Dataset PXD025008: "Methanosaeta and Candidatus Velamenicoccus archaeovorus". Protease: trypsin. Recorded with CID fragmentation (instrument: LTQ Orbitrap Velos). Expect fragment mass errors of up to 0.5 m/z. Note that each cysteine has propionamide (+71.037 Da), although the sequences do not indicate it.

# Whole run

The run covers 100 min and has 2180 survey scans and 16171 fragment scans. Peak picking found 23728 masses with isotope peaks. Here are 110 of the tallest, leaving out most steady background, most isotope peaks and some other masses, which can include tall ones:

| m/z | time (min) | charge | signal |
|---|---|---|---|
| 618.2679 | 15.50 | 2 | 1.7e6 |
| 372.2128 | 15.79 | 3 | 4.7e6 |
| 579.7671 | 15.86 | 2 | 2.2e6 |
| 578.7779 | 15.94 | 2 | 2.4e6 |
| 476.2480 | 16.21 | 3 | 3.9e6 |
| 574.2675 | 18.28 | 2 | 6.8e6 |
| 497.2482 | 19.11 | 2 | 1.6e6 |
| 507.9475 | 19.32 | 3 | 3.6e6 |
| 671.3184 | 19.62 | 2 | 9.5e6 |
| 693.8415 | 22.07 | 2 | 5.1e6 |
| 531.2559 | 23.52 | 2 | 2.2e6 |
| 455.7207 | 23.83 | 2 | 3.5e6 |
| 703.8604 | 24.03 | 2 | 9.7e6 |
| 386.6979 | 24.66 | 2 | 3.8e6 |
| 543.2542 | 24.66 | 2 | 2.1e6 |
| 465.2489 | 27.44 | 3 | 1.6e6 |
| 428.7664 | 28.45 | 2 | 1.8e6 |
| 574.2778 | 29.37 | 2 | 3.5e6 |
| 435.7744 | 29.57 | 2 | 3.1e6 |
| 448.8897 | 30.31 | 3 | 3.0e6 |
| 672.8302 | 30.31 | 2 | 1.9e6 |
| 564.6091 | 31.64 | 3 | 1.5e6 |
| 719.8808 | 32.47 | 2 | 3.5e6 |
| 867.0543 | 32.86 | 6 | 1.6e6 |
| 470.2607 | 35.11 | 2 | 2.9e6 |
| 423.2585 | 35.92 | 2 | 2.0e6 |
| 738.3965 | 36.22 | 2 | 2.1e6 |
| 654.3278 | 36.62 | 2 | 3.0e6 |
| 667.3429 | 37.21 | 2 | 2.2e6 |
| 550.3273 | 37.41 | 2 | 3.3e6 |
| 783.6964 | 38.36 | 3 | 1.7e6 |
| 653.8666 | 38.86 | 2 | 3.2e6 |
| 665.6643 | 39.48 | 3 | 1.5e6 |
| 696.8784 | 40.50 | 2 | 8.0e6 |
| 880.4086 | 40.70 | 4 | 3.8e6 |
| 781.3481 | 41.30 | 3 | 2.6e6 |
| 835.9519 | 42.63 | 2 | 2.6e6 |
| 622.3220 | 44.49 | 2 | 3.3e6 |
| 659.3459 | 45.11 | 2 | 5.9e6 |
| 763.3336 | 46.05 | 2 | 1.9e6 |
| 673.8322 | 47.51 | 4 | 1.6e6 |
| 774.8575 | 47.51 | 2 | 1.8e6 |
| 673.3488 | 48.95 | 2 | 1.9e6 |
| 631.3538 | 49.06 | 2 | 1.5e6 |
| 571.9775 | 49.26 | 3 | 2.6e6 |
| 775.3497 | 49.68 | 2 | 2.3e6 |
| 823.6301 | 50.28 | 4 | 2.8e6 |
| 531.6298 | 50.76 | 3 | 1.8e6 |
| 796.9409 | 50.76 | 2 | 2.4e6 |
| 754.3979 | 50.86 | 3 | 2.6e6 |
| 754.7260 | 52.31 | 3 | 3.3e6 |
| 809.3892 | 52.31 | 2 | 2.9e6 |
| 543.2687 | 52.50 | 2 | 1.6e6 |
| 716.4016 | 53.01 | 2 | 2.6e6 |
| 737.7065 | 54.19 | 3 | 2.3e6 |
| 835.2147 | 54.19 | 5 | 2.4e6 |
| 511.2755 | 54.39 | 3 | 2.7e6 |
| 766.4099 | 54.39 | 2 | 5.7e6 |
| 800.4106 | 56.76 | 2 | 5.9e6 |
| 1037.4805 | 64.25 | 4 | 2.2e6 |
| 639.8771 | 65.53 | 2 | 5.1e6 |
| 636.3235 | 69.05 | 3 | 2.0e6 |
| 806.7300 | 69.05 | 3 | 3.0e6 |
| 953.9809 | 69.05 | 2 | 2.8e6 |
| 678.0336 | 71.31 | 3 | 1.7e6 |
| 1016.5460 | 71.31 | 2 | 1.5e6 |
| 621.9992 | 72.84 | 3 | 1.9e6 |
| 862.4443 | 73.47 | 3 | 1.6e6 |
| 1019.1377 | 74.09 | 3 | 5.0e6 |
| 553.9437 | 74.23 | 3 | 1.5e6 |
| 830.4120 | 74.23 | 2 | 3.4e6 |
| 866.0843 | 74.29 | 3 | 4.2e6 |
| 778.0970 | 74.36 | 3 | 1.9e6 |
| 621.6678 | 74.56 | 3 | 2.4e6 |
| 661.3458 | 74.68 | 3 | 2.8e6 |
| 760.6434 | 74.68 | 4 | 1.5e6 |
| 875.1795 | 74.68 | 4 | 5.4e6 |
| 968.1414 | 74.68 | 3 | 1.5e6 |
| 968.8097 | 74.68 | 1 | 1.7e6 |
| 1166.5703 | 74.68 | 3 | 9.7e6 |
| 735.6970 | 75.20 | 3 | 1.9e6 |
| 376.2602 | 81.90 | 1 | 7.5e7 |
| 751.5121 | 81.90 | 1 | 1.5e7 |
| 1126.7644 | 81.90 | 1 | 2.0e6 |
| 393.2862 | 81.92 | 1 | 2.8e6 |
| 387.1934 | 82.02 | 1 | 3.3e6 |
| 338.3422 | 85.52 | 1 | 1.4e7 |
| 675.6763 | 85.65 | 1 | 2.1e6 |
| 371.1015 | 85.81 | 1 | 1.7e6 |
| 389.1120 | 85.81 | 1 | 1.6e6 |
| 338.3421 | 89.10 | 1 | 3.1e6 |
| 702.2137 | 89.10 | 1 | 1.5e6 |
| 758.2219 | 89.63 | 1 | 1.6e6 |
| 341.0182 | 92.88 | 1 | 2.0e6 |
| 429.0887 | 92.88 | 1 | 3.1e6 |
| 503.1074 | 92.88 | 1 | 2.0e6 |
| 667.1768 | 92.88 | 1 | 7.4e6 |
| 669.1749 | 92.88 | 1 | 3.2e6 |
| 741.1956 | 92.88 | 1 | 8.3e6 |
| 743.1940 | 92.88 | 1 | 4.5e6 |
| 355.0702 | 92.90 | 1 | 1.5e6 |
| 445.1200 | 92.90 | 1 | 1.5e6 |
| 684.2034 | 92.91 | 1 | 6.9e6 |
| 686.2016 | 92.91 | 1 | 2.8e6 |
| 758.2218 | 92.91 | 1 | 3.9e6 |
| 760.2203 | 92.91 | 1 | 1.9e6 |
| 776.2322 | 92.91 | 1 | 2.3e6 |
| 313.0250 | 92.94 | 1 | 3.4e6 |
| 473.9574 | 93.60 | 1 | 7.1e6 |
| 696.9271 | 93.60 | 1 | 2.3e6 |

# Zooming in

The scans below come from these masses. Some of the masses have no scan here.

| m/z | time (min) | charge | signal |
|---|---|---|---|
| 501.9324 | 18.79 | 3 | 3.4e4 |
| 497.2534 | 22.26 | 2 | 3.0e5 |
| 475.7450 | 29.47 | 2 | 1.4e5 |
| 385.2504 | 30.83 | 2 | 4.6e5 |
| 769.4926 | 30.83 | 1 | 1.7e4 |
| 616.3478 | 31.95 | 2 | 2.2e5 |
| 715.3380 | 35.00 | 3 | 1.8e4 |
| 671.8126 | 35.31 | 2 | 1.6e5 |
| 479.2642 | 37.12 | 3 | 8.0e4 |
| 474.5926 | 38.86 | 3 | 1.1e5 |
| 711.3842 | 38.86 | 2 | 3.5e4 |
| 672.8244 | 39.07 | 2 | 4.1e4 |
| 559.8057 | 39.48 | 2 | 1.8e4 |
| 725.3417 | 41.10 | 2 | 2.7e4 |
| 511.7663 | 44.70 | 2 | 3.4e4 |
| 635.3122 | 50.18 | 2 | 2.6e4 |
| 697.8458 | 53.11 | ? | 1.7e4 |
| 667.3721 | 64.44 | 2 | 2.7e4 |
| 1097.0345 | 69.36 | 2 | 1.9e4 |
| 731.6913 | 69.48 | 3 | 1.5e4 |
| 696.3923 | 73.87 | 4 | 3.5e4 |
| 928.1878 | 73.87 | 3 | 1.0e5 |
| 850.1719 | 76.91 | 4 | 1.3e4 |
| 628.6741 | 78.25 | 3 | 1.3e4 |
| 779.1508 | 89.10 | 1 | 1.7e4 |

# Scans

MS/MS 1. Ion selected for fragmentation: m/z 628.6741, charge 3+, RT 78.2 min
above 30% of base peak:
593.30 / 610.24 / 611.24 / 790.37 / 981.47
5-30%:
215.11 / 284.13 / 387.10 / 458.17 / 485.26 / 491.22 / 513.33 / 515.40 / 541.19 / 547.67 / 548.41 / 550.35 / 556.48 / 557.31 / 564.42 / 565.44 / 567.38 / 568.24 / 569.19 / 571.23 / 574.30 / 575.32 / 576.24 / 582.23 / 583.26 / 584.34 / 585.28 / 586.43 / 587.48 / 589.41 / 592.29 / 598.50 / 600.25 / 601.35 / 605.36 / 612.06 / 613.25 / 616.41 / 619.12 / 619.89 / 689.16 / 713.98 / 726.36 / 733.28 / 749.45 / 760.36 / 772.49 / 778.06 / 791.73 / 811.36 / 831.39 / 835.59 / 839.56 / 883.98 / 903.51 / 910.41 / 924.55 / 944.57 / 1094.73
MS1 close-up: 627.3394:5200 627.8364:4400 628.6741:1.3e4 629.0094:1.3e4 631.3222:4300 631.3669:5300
Annotated peaks:
- 215.11: y2 +PV
- 387.10: y4 +GD
- 458.17: y5 +A
- 605.36: y6 +F
- 733.28: y7 +Q
- 790.37: y8 +G
- 903.51: y9 +I
- 284.13: b3 +GIL
- 726.36: b7
- 839.56: b8 +L
- 910.41: b9 +A
- 981.47: b10 +A
- 491.22: b10^2+
- 1094.73: b11 +I
- 547.67: b11^2+
- 576.24: b12^2+ +G
- 713.98: b14^2+ +QF
- 749.45: b15^2+ +A
- 778.06: b16^2+ +G
- 835.59: b17^2+ +D
- 883.98: b18^2+ +P
- 567.38: b12-H2O^2+
ID: GILVEDVLAAIGQFAGDPV - 0.98

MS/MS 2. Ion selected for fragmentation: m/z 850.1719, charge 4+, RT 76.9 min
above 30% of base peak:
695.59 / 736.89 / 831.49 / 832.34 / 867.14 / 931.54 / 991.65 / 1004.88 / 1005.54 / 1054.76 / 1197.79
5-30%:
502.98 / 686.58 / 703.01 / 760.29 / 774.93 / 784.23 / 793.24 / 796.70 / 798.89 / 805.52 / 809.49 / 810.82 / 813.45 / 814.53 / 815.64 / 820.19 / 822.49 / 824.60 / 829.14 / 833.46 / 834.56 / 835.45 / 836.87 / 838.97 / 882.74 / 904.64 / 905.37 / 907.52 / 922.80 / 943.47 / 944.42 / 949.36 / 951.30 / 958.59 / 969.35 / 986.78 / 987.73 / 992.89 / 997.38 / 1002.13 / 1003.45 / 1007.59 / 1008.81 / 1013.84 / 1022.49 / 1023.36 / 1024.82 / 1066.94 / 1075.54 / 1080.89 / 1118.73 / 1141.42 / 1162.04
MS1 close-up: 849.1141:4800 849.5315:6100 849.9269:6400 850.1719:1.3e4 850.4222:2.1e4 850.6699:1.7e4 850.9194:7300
Annotated peaks:
- 736.89: y13^2+
- 867.14: y15^2+ +FL
- 931.54: y16^2+ +E
- 1004.88: y17^2+ +F
- 1054.76: y18^2+ +V
- 1118.73: y19^2+ +Q
- 1162.04: y20^2+ +S
- 1197.79: y21^2+ +A
- 905.37: b9
- 1075.54: b11 +VA
- 695.59: b14^2+ +SQV
ID: LGNSEAEGFVASQVFEFLTTIFEEHPSVANK - 0.90

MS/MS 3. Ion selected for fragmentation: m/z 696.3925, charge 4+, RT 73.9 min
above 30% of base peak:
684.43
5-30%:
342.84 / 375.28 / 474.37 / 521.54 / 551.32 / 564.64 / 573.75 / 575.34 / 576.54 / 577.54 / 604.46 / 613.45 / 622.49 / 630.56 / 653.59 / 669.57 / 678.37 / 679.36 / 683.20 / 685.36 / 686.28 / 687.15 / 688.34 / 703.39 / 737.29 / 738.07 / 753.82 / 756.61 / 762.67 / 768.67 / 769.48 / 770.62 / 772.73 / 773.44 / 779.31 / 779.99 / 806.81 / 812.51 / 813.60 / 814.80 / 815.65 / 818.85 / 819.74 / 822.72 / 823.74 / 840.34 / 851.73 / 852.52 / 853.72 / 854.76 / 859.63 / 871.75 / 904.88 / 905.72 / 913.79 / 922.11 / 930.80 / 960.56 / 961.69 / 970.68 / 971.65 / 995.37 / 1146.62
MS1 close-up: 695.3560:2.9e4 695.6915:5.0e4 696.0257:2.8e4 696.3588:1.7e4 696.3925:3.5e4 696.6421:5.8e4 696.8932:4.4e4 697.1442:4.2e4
Annotated peaks:
- 375.28: y3 +SIR
- 474.37: y4 +V
- 684.43: y6 +PI
- 812.51: y7 +Q
- 521.54: y9^2+ +TQ
- 762.67: y14^2+
- 575.34: b5
- 703.39: b6 +Q
- 1146.62: b11
- 687.15: b13^2+ +II
- 871.75: b17^2+
- 922.11: b18^2+ +T
- 813.60: y7 13C
ID: LVFSQQPSSTAIINAALTQQPIVSIR - 0.99

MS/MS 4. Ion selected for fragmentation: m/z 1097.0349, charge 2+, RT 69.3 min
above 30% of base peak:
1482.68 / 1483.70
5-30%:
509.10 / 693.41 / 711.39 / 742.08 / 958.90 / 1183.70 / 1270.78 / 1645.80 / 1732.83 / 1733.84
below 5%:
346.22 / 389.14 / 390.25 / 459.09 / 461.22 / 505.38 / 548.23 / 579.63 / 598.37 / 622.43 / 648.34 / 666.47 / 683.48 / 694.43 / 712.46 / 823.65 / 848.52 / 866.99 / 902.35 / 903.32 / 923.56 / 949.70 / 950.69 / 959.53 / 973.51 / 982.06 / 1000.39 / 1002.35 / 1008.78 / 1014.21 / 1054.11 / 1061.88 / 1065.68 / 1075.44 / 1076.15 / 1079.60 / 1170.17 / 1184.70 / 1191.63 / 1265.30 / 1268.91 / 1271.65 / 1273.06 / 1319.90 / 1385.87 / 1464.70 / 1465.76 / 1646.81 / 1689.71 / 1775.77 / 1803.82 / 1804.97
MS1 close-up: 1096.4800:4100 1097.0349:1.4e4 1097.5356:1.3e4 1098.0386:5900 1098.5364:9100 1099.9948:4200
Annotated peaks:
- 505.38: y5
- 848.52: y8 +DEV
- 949.70: y9 +T
- 1183.70: y11 +SF
- 1270.78: y12 +S
- 1482.68: y14 +PD
- 742.08: y14^2+
- 1645.80: y15 +Y
- 823.65: y15^2+
- 1732.83: y16 +S
- 1803.82: y17 +A
- 902.35: y17^2+
- 958.90: y18^2+ +L
- 711.39: b6
- 1464.70: y14-H2O
- 693.41: b6-H2O
- 694.43: b6-H2O 13C
- 712.46: b6 13C
- 950.69: y9 13C
- 1184.70: y11 13C
- 1271.65: y12 13C
- 1483.70: y14 13C
- 1646.81: y15 13C
- 1733.84: y16 13C
- 1804.97: y17 13C
ID: LYLASYPDSSFTDEVSSLAK - 0.99

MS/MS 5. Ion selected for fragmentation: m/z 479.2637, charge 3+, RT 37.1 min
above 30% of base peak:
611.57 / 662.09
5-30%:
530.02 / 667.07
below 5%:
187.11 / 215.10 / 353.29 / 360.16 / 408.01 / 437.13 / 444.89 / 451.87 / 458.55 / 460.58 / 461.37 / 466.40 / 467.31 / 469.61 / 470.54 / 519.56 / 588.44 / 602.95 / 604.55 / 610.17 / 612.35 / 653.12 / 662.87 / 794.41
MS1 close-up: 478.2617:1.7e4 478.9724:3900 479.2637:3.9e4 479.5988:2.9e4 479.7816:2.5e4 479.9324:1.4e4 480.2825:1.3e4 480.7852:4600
Annotated peaks:
- 611.57: y10^2+
- 662.09: y11^2+ +T
- 215.10: b2 +IT
- 588.44: b10^2+
- 187.11: a2
ID: ITYAQLEKEVNK - 0.90

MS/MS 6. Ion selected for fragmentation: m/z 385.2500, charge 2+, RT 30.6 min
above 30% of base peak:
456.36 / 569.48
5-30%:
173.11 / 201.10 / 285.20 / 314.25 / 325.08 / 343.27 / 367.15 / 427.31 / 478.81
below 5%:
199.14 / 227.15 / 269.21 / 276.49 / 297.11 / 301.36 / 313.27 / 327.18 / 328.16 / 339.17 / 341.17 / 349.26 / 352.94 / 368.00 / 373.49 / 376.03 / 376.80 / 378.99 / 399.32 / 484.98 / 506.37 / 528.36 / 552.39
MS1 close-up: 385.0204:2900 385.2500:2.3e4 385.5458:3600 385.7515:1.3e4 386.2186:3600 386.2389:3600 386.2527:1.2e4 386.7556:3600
Annotated peaks:
- 343.27: y3 +PAR
- 456.36: y4 +I
- 569.48: y5 +I
- 285.20: y5^2+
- 201.10: b2 +SL
- 314.25: b3 +I
- 427.31: b4 +I
- 173.11: a2
ID: SLIIPAR - 0.95

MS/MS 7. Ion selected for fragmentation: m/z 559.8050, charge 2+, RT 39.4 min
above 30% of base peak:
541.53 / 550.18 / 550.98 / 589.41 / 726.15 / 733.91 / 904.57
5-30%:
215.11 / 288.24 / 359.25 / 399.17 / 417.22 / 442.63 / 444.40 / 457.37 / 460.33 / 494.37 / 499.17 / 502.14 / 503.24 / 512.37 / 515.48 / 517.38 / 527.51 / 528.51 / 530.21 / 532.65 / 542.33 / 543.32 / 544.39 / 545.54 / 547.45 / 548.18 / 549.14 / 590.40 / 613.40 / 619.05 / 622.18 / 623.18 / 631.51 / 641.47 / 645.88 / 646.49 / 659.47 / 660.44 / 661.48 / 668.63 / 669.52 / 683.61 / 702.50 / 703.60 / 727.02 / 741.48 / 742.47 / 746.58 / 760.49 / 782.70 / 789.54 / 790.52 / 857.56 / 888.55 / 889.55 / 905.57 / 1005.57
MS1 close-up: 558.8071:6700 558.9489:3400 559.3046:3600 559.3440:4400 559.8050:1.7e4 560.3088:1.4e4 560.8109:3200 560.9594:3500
Annotated peaks:
- 288.24: y2 +LR
- 359.25: y3 +A
- 460.33: y4 +T
- 589.41: y5 +E
- 702.50: y6 +I
- 789.54: y7 +S
- 904.57: y8 +D
- 1005.57: y9 +T
- 215.11: b2 +LT
- 417.22: b4 +DS
- 530.21: b5 +I
- 659.47: b6 +E
- 760.49: b7 +T
- 399.17: b4-H2O
- 512.37: b5-H2O
- 641.47: b6-H2O
- 742.47: b7-H2O
- 550.98: precursor-H2O^2+
- 590.40: y5 13C
- 703.60: y6 13C
- 790.52: y7 13C
- 905.57: y8 13C
ID: LTDSIETALR - 0.99

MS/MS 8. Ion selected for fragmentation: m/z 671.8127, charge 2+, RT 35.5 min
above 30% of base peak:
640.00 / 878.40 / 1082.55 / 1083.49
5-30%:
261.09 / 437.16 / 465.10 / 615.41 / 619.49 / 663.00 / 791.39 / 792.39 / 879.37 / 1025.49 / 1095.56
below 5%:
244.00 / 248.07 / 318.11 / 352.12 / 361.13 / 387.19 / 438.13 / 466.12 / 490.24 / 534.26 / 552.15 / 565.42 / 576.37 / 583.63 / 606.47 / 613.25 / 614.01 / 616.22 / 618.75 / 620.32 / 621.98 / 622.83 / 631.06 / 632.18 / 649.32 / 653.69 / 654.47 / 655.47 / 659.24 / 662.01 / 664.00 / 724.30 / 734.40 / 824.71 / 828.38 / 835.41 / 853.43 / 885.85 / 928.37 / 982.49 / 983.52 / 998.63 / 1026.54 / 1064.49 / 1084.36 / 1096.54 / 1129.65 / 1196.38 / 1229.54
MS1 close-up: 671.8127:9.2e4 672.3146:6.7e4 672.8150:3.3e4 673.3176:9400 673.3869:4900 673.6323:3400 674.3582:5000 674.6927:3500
Annotated peaks:
- 248.07: y2 +TK
- 361.13: y3 +I
- 490.24: y4 +E
- 619.49: y5 +E
- 734.40: y6 +D
- 791.39: y7 +G
- 878.40: y8 +S
- 1025.49: y9 +F
- 1082.55: y10 +G
- 1229.54: y11 +M[+15.9949]
- 615.41: y11^2+
- 261.09: b2 +IM[+15.9949]
- 318.11: b3 +G
- 465.10: b4 +F
- 552.15: b5 +S
- 724.30: b7 +GD
- 982.49: b9 +EE
- 1095.56: b10 +I
- 1196.38: b11 +T
- 1064.49: y10-H2O
- 534.26: b5-H2O
- 437.16: a4
- 663.00: precursor-H2O^2+
- 466.12: b4 13C
- 620.32: y5 13C
- 792.39: y7 13C
- 879.37: y8 13C
- 983.52: b9 13C
- 1026.54: y9 13C
- 1083.49: y10 13C
- 1096.54: b10 13C
ID: IM[+15.9949]GFSGDEEITK - 0.99

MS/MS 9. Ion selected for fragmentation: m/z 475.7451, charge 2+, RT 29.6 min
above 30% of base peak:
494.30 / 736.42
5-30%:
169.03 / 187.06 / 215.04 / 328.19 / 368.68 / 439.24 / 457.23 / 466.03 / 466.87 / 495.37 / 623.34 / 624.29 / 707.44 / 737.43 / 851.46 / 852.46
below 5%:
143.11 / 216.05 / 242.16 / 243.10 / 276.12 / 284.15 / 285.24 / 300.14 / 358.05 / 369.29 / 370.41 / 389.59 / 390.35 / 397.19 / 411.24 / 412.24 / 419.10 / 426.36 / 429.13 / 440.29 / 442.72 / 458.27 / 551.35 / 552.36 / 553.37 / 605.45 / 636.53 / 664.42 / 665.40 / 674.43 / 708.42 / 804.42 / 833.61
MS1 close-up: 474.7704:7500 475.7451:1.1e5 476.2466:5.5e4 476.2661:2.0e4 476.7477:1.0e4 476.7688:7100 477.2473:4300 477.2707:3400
Annotated peaks:
- 494.30: y4
- 623.34: y5 +E
- 736.42: y6 +I
- 368.68: y6^2+
- 215.04: b2 +TL
- 328.19: b3 +I
- 457.23: b4 +E
- 605.45: y5-H2O
- 439.24: b4-H2O
- 187.06: a2
- 466.87: precursor-H2O^2+
- 440.29: b4-H2O 13C
- 458.27: b4 13C
- 495.37: y4 13C
- 624.29: y5 13C
- 737.43: y6 13C
ID: TLIEAM[+15.9949]EK - 0.80 or something else - 0.20

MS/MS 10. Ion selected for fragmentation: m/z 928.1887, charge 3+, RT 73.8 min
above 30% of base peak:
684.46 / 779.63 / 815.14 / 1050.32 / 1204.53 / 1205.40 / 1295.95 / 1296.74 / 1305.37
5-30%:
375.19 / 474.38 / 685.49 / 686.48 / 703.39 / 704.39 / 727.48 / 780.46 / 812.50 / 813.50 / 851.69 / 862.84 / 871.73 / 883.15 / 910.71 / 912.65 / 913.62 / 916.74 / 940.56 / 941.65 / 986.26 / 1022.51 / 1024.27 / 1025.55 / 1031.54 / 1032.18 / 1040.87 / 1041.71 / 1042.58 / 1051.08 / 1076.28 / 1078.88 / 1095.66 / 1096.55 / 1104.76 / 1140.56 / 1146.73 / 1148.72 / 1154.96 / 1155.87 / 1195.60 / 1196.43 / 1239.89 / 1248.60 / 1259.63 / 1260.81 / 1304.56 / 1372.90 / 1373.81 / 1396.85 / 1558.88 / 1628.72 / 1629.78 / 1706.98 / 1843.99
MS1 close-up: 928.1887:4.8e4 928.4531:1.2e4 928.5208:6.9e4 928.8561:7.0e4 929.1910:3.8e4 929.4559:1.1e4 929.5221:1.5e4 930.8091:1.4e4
Same neutral mass as scan 3, in a different charge state and at about the same time. Shared peaks include scan 3's b6, b17^2+, y3, y4, y6 and y7.
Annotated peaks:
- 375.19: y3 +SIR
- 474.38: y4 +V
- 684.46: y6 +PI
- 812.50: y7 +Q
- 940.56: y8 +Q
- 1041.71: y9 +T
- 1296.74: y12 +AAL
- 1040.87: y20^2+
- 1104.76: y21^2+ +Q
- 703.39: b6
- 1259.63: b12
- 1372.90: b13 +I
- 779.63: b15^2+ +NA
- 815.14: b16^2+ +A
- 871.73: b17^2+ +L
- 986.26: b19^2+ +TQ
- 1050.32: b20^2+ +Q
- 1154.96: b22^2+ +PI
- 1204.53: b23^2+ +V
- 1304.56: b25^2+ +SI
- 1031.54: y20-H2O^2+
- 1095.66: y21-H2O^2+
- 1195.60: b23-H2O^2+
- 1295.95: b25-H2O^2+
- 685.49: y6 13C
- 704.39: b6 13C
- 813.50: y7 13C
- 941.65: y8 13C
- 1042.58: y9 13C
- 1260.81: b12 13C
- 1373.81: b13 13C
ID: LVFSQQPSSTAIINAALTQQPIVSIR - 0.99

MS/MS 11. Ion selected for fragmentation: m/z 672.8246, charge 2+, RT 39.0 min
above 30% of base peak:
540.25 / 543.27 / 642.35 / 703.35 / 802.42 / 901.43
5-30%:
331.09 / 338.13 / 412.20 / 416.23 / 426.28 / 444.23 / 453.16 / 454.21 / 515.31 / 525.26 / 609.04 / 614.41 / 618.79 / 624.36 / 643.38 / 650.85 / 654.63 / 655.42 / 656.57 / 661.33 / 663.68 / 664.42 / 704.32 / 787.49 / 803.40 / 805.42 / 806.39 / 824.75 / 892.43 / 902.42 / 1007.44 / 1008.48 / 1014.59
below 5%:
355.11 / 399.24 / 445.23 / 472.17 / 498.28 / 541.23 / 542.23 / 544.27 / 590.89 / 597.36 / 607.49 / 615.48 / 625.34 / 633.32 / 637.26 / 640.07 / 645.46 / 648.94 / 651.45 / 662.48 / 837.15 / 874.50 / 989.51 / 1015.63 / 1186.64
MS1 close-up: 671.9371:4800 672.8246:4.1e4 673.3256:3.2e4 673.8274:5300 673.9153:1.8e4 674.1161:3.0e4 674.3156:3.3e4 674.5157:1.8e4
Annotated peaks:
- 338.13: y2 +YR
- 453.16: y3 +D
- 540.25: y4 +S
- 703.35: y5 +Y
- 802.42: y6 +V
- 901.43: y7 +V
- 1014.59: y8 +I
- 1186.64: y10 +GD
- 331.09: b4
- 444.23: b5 +I
- 543.27: b6 +V
- 642.35: b7 +V
- 805.42: b8 +Y
- 892.43: b9 +S
- 1007.44: b10 +D
- 426.28: b5-H2O
- 525.26: b6-H2O
- 624.36: b7-H2O
- 787.49: b8-H2O
- 874.50: b9-H2O
- 989.51: b10-H2O
- 416.23: a5
- 515.31: a6
- 663.68: precursor-H2O^2+
- 445.23: b5 13C
- 541.23: y4 13C
- 544.27: b6 13C
- 625.34: b7-H2O 13C
- 643.38: b7 13C
- 704.32: y5 13C
- 803.40: y6 13C
- 806.39: b8 13C
- 902.42: y7 13C
- 1008.48: b10 13C
- 1015.63: y8 13C
ID: ASGDIVVYSDYR - 0.99

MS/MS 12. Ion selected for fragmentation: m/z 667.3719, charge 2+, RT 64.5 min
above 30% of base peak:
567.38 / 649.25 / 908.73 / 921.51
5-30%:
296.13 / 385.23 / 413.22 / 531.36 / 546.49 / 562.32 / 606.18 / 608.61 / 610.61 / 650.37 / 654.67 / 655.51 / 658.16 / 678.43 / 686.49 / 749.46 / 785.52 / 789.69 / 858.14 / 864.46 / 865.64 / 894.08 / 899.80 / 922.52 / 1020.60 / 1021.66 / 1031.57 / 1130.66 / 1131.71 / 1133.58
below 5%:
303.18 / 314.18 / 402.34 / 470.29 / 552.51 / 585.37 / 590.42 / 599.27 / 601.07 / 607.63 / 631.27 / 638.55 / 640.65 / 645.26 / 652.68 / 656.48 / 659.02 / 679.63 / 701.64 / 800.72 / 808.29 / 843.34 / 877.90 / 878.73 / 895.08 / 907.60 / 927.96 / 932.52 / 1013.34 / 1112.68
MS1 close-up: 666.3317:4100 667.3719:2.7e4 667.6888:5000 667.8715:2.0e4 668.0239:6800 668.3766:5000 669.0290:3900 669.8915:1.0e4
Annotated peaks:
- 303.18: y3 +VGK
- 402.34: y4 +V
- 531.36: y5 +E
- 678.43: y6 +F
- 749.46: y7 +A
- 864.46: y8 +D
- 921.51: y9 +G
- 1020.60: y10 +V
- 1133.58: y11 +L
- 314.18: b3 +LSL
- 413.22: b4 +V
- 470.29: b5 +G
- 585.37: b6 +D
- 932.52: b9 +AFE
- 1031.57: b10 +V
- 1130.66: b11 +V
- 296.13: b3-H2O
- 785.52: b8-H2O
- 1112.68: b11-H2O
- 385.23: y4-NH3 or a4
- 567.38: y11^2+ or b6-H2O
- 658.16: precursor-H2O^2+
- 865.64: y8 13C
- 922.52: y9 13C
- 1021.66: y10 13C
- 1131.71: b11 13C
ID: LSLVGDAFEVVGK - 0.99

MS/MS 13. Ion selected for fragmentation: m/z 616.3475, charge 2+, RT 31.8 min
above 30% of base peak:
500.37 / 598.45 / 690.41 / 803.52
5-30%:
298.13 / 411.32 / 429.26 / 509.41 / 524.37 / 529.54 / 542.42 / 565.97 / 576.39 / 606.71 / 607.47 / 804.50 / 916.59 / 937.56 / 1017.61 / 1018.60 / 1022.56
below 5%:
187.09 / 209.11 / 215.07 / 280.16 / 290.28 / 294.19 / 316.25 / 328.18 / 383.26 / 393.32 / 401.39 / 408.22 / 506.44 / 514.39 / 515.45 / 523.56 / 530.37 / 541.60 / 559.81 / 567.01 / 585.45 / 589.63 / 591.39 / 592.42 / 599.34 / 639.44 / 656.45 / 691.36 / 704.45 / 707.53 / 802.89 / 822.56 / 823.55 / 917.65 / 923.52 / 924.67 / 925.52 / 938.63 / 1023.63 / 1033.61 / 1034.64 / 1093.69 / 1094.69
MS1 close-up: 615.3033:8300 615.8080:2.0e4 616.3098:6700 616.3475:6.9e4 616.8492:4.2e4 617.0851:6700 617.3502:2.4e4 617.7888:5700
Annotated peaks:
- 408.22: y4
- 576.39: y6 +PA
- 690.41: y7 +N
- 803.52: y8 +I
- 916.59: y9 +I
- 1017.61: y10 +T
- 509.41: y10^2+
- 559.81: y11^2+ +T
- 215.07: b2 +LT
- 316.25: b3 +T
- 429.26: b4 +I
- 542.42: b5 +I
- 656.45: b6 +N
- 500.37: y10-H2O^2+
- 411.32: b4-H2O
- 524.37: b5-H2O
- 401.39: a4
- 514.39: a5
- 607.47: precursor-H2O^2+
- 691.36: y7 13C
- 804.50: y8 13C
- 917.65: y9 13C
- 1018.60: y10 13C
ID: LTTIINPASSSK - 0.99

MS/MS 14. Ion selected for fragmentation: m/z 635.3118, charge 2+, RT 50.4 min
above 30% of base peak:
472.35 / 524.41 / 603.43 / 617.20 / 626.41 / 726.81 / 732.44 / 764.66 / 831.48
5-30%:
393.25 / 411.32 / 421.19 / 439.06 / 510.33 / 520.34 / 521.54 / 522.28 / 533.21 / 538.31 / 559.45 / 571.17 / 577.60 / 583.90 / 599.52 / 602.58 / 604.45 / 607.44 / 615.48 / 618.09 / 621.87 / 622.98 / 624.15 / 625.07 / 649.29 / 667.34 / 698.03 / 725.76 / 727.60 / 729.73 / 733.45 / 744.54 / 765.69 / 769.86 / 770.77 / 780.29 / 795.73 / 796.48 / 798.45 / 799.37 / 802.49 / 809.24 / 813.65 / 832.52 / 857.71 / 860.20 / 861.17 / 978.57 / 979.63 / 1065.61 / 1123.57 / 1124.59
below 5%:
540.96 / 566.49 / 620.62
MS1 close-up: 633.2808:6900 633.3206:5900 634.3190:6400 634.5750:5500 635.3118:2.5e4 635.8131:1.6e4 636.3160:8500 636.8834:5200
Annotated peaks:
- 472.35: y4
- 603.43: y5 +M
- 732.44: y6 +E
- 831.48: y7 +V
- 978.57: y8 +F
- 1065.61: y9 +S
- 538.31: b5
- 667.34: b6 +E
- 798.45: b7 +M
- 1123.57: b10 +PVE
- 421.19: b4-H2O
- 520.34: b5-H2O
- 649.29: b6-H2O
- 411.32: a4
- 510.33: a5
- 626.41: precursor-H2O^2+
- 604.45: y5 13C
- 733.45: y6 13C
- 799.37: b7 13C
- 832.52: y7 13C
- 979.63: y8 13C
- 1124.59: b10 13C
ID: FGSFVEMPVEK - 0.99

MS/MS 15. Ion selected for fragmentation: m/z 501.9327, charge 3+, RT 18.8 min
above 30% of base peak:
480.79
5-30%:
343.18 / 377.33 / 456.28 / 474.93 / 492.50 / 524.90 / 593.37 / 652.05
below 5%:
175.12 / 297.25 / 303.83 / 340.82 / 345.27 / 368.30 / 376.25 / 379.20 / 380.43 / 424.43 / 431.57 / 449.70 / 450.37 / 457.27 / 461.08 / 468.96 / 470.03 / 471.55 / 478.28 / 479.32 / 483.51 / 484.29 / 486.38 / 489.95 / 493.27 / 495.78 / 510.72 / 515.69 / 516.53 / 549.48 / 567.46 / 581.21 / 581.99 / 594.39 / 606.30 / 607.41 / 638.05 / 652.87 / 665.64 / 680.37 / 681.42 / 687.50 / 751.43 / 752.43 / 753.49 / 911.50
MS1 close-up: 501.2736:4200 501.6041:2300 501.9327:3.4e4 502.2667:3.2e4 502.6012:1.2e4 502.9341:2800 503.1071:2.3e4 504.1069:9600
Annotated peaks:
- 343.18: y3 +PAR
- 456.28: y4 +L
- 593.37: y5 +H
- 297.25: y5^2+
- 680.37: y6 +S
- 340.82: y6^2+
- 751.43: y7 +A
- 478.28: b5
- 606.30: b6 +Q
- 377.33: b7^2+ +M[+15.9949]
- 524.90: b10^2+ +ASH
- 581.21: b11^2+ +L
- 515.69: b10-H2O^2+
- 457.27: y4 13C
- 479.32: b5 13C
- 594.39: y5 13C
- 607.41: b6 13C
- 681.42: y6 13C
- 752.43: y7 13C
ID: HAGVIQM[+15.9949]ASHLPAR - 0.99

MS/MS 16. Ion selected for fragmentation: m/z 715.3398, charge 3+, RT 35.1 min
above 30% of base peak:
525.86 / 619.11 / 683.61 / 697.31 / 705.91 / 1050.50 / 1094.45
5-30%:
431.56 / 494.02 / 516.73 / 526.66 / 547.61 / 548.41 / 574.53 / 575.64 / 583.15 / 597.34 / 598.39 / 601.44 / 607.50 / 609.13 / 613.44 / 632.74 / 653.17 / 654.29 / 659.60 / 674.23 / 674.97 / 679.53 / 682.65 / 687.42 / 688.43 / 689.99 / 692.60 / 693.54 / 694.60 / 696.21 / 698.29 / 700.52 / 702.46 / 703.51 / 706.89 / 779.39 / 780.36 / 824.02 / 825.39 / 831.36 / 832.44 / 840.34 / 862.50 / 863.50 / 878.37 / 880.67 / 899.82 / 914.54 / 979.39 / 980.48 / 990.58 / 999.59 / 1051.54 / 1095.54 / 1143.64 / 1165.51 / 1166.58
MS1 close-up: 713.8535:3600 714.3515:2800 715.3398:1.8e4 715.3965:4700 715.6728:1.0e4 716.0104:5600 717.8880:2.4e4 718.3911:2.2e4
Annotated peaks:
- 825.39: y7
- 1050.50: y9 +PQ
- 525.86: y9^2+
- 1165.51: y10 +D
- 632.74: y11^2+ +V
- 683.61: y12^2+ +T
- 779.39: b7
- 979.39: b9 +TV
- 1094.45: b10 +D
- 999.59: b18^2+
- 674.23: y12-H2O^2+
- 990.58: b18-H2O^2+
- 780.36: b7 13C
- 980.48: b9 13C
- 1051.54: y9 13C
- 1095.54: b10 13C
- 1166.58: y10 13C
ID: TDKYGDVTVDPQTM[+15.9949]ETSIK - 0.90

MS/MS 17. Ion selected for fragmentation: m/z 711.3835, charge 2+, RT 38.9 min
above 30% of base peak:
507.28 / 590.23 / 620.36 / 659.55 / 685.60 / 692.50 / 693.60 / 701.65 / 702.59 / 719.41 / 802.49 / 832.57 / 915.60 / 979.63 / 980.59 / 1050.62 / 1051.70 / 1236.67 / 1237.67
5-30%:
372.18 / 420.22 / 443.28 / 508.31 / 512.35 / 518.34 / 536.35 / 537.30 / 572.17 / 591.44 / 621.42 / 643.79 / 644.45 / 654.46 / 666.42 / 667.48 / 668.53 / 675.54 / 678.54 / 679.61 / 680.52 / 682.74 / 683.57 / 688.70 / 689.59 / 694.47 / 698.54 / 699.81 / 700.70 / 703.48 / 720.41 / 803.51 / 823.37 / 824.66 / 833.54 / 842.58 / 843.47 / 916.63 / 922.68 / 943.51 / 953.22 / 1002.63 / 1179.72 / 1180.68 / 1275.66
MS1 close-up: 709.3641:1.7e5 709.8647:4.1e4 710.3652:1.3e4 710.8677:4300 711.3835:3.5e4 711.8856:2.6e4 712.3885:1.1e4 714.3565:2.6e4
Annotated peaks:
- 420.22: y4
- 507.28: y5 +S
- 620.36: y6 +L
- 719.41: y7 +V
- 832.57: y8 +L
- 979.63: y9 +F
- 1050.62: y10 +A
- 1179.72: y11 +E
- 1236.67: y12 +G
- 372.18: b4
- 443.28: b5 +A
- 590.23: b6 +F
- 802.49: b8 +LV
- 915.60: b9 +L
- 1002.63: b10 +S
- 1275.66: b13 +GSE
- 508.31: y5 13C
- 621.42: y6 13C
- 720.41: y7 13C
- 803.51: b8 13C
- 833.54: y8 13C
- 916.63: b9 13C
- 980.59: y9 13C
- 1051.70: y10 13C
- 1180.68: y11 13C
- 1237.67: y12 13C
ID: GKGEAFLVLSGSEK - 0.99

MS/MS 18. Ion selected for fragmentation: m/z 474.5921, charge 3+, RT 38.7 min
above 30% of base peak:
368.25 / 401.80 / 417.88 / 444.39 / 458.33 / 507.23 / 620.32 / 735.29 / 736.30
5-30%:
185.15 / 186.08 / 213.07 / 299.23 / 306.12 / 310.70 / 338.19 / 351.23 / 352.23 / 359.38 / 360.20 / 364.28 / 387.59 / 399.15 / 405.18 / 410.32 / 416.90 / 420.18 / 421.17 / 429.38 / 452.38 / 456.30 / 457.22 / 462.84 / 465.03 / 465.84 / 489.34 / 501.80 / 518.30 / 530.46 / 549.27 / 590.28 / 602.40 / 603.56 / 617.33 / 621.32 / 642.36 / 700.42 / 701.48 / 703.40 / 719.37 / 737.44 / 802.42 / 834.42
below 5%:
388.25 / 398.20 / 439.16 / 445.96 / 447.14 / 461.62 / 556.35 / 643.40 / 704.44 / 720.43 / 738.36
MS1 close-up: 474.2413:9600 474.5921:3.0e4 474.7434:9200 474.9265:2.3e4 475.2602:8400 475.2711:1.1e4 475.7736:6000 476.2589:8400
Same neutral mass as scan 17, in a different charge state and at about the same time. Shared peaks include scan 17's b8, y4, y5, y6 and y7.
Annotated peaks:
- 420.18: y4
- 507.23: y5 +S
- 620.32: y6 +L
- 310.70: y6^2+
- 719.37: y7 +V
- 360.20: y7^2+
- 416.90: y8^2+ +L
- 703.40: b7
- 352.23: b7^2+
- 802.42: b8 +V
- 401.80: b8^2+
- 458.33: b9^2+ +L
- 501.80: b10^2+ +S
- 530.46: b11^2+ +G
- 621.32: y6 13C
- 704.44: b7 13C
- 720.43: y7 13C
ID: GKGEAFLVLSGSEK - 0.99

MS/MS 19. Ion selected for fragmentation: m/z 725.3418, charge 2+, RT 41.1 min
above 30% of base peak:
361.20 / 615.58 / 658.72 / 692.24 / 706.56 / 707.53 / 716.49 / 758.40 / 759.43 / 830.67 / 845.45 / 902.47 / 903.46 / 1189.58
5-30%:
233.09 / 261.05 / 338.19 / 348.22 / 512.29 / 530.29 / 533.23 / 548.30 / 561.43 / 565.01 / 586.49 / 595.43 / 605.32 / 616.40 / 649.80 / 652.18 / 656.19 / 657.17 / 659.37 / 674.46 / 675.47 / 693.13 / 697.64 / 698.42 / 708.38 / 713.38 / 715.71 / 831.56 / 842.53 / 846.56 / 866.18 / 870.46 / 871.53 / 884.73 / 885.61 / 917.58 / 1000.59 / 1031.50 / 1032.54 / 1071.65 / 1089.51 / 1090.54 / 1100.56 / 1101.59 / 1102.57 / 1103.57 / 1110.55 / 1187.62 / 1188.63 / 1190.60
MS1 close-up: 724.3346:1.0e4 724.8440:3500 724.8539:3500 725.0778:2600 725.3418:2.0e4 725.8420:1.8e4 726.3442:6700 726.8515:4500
Annotated peaks:
- 361.20: y2 +WR
- 533.23: y4 +GD
- 758.40: y6 +PQ
- 845.45: y7 +S
- 902.47: y8 +G
- 1031.50: y9 +E
- 1102.57: y10 +A
- 1189.58: y11 +S
- 595.43: y11^2+
- 261.05: b2 +FL
- 348.22: b3 +S
- 548.30: b5 +AE
- 605.32: b6 +G
- 692.24: b7 +S
- 917.58: b9 +PQ
- 1089.51: b11 +GD
- 586.49: y11-H2O^2+
- 530.29: b5-H2O
- 233.09: a2
- 716.49: precursor-H2O^2+
- 759.43: y6 13C
- 846.56: y7 13C
- 903.46: y8 13C
- 1032.54: y9 13C
- 1090.54: b11 13C
- 1103.57: y10 13C
- 1190.60: y11 13C
ID: FLSAEGSPQGDWR - 0.99

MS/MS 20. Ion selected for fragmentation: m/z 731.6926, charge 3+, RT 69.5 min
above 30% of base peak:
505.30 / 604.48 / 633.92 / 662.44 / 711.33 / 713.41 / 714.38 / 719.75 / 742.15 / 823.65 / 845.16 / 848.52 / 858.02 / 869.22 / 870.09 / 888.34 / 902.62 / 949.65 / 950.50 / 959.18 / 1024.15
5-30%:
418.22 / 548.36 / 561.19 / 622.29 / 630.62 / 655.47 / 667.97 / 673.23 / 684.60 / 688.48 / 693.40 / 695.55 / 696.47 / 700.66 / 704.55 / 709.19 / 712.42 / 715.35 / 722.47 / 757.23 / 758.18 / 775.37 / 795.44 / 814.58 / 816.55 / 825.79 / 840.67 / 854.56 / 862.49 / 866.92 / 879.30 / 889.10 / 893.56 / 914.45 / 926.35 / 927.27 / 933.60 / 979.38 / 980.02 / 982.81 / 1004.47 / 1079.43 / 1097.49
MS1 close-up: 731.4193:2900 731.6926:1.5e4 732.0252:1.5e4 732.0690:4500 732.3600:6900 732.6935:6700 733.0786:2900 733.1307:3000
Same neutral mass as scan 4, at another charge and at about the same time. Shared peaks include that scan's b6, y5, y8, y9, y14^2+, y15^2+, y17^2+ and y18^2+.
Annotated peaks:
- 418.22: y4
- 505.30: y5 +S
- 604.48: y6 +V
- 848.52: y8 +DE
- 949.65: y9 +T
- 742.15: y14^2+
- 823.65: y15^2+ +Y
- 866.92: y16^2+ +S
- 902.62: y17^2+ +A
- 959.18: y18^2+ +L
- 548.36: b5
- 711.33: b6 +Y
- 1097.49: b10
- 795.44: b14^2+
- 845.16: b15^2+ +V
- 888.34: b16^2+ +S
- 1024.15: b19^2+ +SLA
- 693.40: y13^2+ or b6-H2O
- 712.42: b6 13C
- 950.50: y9 13C
ID: LYLASYPDSSFTDEVSSLAK - 0.99

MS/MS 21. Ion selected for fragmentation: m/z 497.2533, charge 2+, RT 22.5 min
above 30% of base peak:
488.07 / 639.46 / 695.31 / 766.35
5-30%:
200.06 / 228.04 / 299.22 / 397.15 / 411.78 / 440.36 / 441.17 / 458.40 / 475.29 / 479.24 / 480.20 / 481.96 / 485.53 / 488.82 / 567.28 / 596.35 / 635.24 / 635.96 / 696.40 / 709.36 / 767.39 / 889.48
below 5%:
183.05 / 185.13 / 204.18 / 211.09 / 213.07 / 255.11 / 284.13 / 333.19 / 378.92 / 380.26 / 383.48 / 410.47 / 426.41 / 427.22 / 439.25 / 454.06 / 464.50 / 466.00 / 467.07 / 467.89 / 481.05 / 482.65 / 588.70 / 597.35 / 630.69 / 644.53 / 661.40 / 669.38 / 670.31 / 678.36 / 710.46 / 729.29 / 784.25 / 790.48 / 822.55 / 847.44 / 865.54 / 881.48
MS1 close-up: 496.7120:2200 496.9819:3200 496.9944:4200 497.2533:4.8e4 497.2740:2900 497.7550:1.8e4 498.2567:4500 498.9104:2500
Annotated peaks:
- 204.18: y2 +GK
- 333.19: y3 +E
- 567.28: y5 +AY
- 284.13: y5^2+
- 695.31: y6 +Q
- 766.35: y7 +A
- 228.04: b2 +NL
- 299.22: b3 +A
- 427.22: b4 +Q
- 661.40: b6 +AY
- 790.48: b7 +E
- 847.44: b8 +G
- 479.24: y4-NH3
- 678.36: y6-NH3
- 211.09: b2-NH3
- 200.06: a2
- 488.07: precursor-H2O^2+
- 696.40: y6 13C
- 767.39: y7 13C
ID: NLAQAYEGK - 0.99

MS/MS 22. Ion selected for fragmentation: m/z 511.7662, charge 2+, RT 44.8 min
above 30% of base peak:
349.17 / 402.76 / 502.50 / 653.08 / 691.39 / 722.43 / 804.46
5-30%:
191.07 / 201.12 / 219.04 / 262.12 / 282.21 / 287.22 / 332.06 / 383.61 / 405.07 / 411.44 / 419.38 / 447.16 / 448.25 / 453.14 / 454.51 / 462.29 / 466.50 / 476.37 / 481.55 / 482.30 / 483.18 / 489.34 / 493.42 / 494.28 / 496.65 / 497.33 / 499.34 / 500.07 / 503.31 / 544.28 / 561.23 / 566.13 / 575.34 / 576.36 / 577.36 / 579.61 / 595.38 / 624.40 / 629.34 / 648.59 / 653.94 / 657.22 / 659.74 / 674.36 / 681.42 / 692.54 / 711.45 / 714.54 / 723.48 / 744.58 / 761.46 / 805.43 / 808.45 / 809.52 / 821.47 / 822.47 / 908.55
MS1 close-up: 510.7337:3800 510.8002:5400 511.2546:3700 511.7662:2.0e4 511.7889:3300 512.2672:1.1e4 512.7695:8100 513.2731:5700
Annotated peaks:
- 262.12: y2 +SR
- 349.17: y3 +S
- 462.29: y4 +L
- 576.36: y5 +N
- 691.39: y6 +D
- 804.46: y7 +L
- 402.76: y7^2+
- 476.37: y8^2+ +F
- 219.04: b2 +AF
- 332.06: b3 +L
- 447.16: b4 +D
- 561.23: b5 +N
- 674.36: b6 +L
- 761.46: b7 +S
- 201.12: b2-H2O
- 544.28: b5-NH3
- 191.07: a2
- 502.50: precursor-H2O^2+
- 577.36: y5 13C
- 692.54: y6 13C
- 805.43: y7 13C
ID: AFLDNLSSR - 0.99

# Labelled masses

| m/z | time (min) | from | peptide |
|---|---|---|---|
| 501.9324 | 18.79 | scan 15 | HAGVIQM[+15.9949]ASHLPAR |
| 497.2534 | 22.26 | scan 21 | NLAQAYEGK |
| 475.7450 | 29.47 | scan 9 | TLIEAM[+15.9949]EK (uncertain) |
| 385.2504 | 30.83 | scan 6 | SLIIPAR |
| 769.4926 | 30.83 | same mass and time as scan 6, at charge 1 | SLIIPAR |
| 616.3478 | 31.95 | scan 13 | LTTIINPASSSK |
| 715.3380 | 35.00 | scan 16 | TDKYGDVTVDPQTM[+15.9949]ETSIK |
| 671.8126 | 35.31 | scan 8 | IM[+15.9949]GFSGDEEITK |
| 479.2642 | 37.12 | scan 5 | ITYAQLEKEVNK |
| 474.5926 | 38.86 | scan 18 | GKGEAFLVLSGSEK |
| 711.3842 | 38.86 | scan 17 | GKGEAFLVLSGSEK |
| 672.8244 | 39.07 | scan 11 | ASGDIVVYSDYR |
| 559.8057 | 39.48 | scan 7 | LTDSIETALR |
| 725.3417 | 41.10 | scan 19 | FLSAEGSPQGDWR |
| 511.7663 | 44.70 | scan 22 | AFLDNLSSR |
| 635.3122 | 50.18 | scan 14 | FGSFVEMPVEK |
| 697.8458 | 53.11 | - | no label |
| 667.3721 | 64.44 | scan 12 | LSLVGDAFEVVGK |
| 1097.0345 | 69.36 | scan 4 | LYLASYPDSSFTDEVSSLAK |
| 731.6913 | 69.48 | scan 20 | LYLASYPDSSFTDEVSSLAK |
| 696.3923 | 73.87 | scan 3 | LVFSQQPSSTAIINAALTQQPIVSIR |
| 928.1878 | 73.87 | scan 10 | LVFSQQPSSTAIINAALTQQPIVSIR |
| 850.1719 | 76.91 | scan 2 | LGNSEAEGFVASQVFEFLTTIFEEHPSVANK |
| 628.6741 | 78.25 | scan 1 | GILVEDVLAAIGQFAGDPV |
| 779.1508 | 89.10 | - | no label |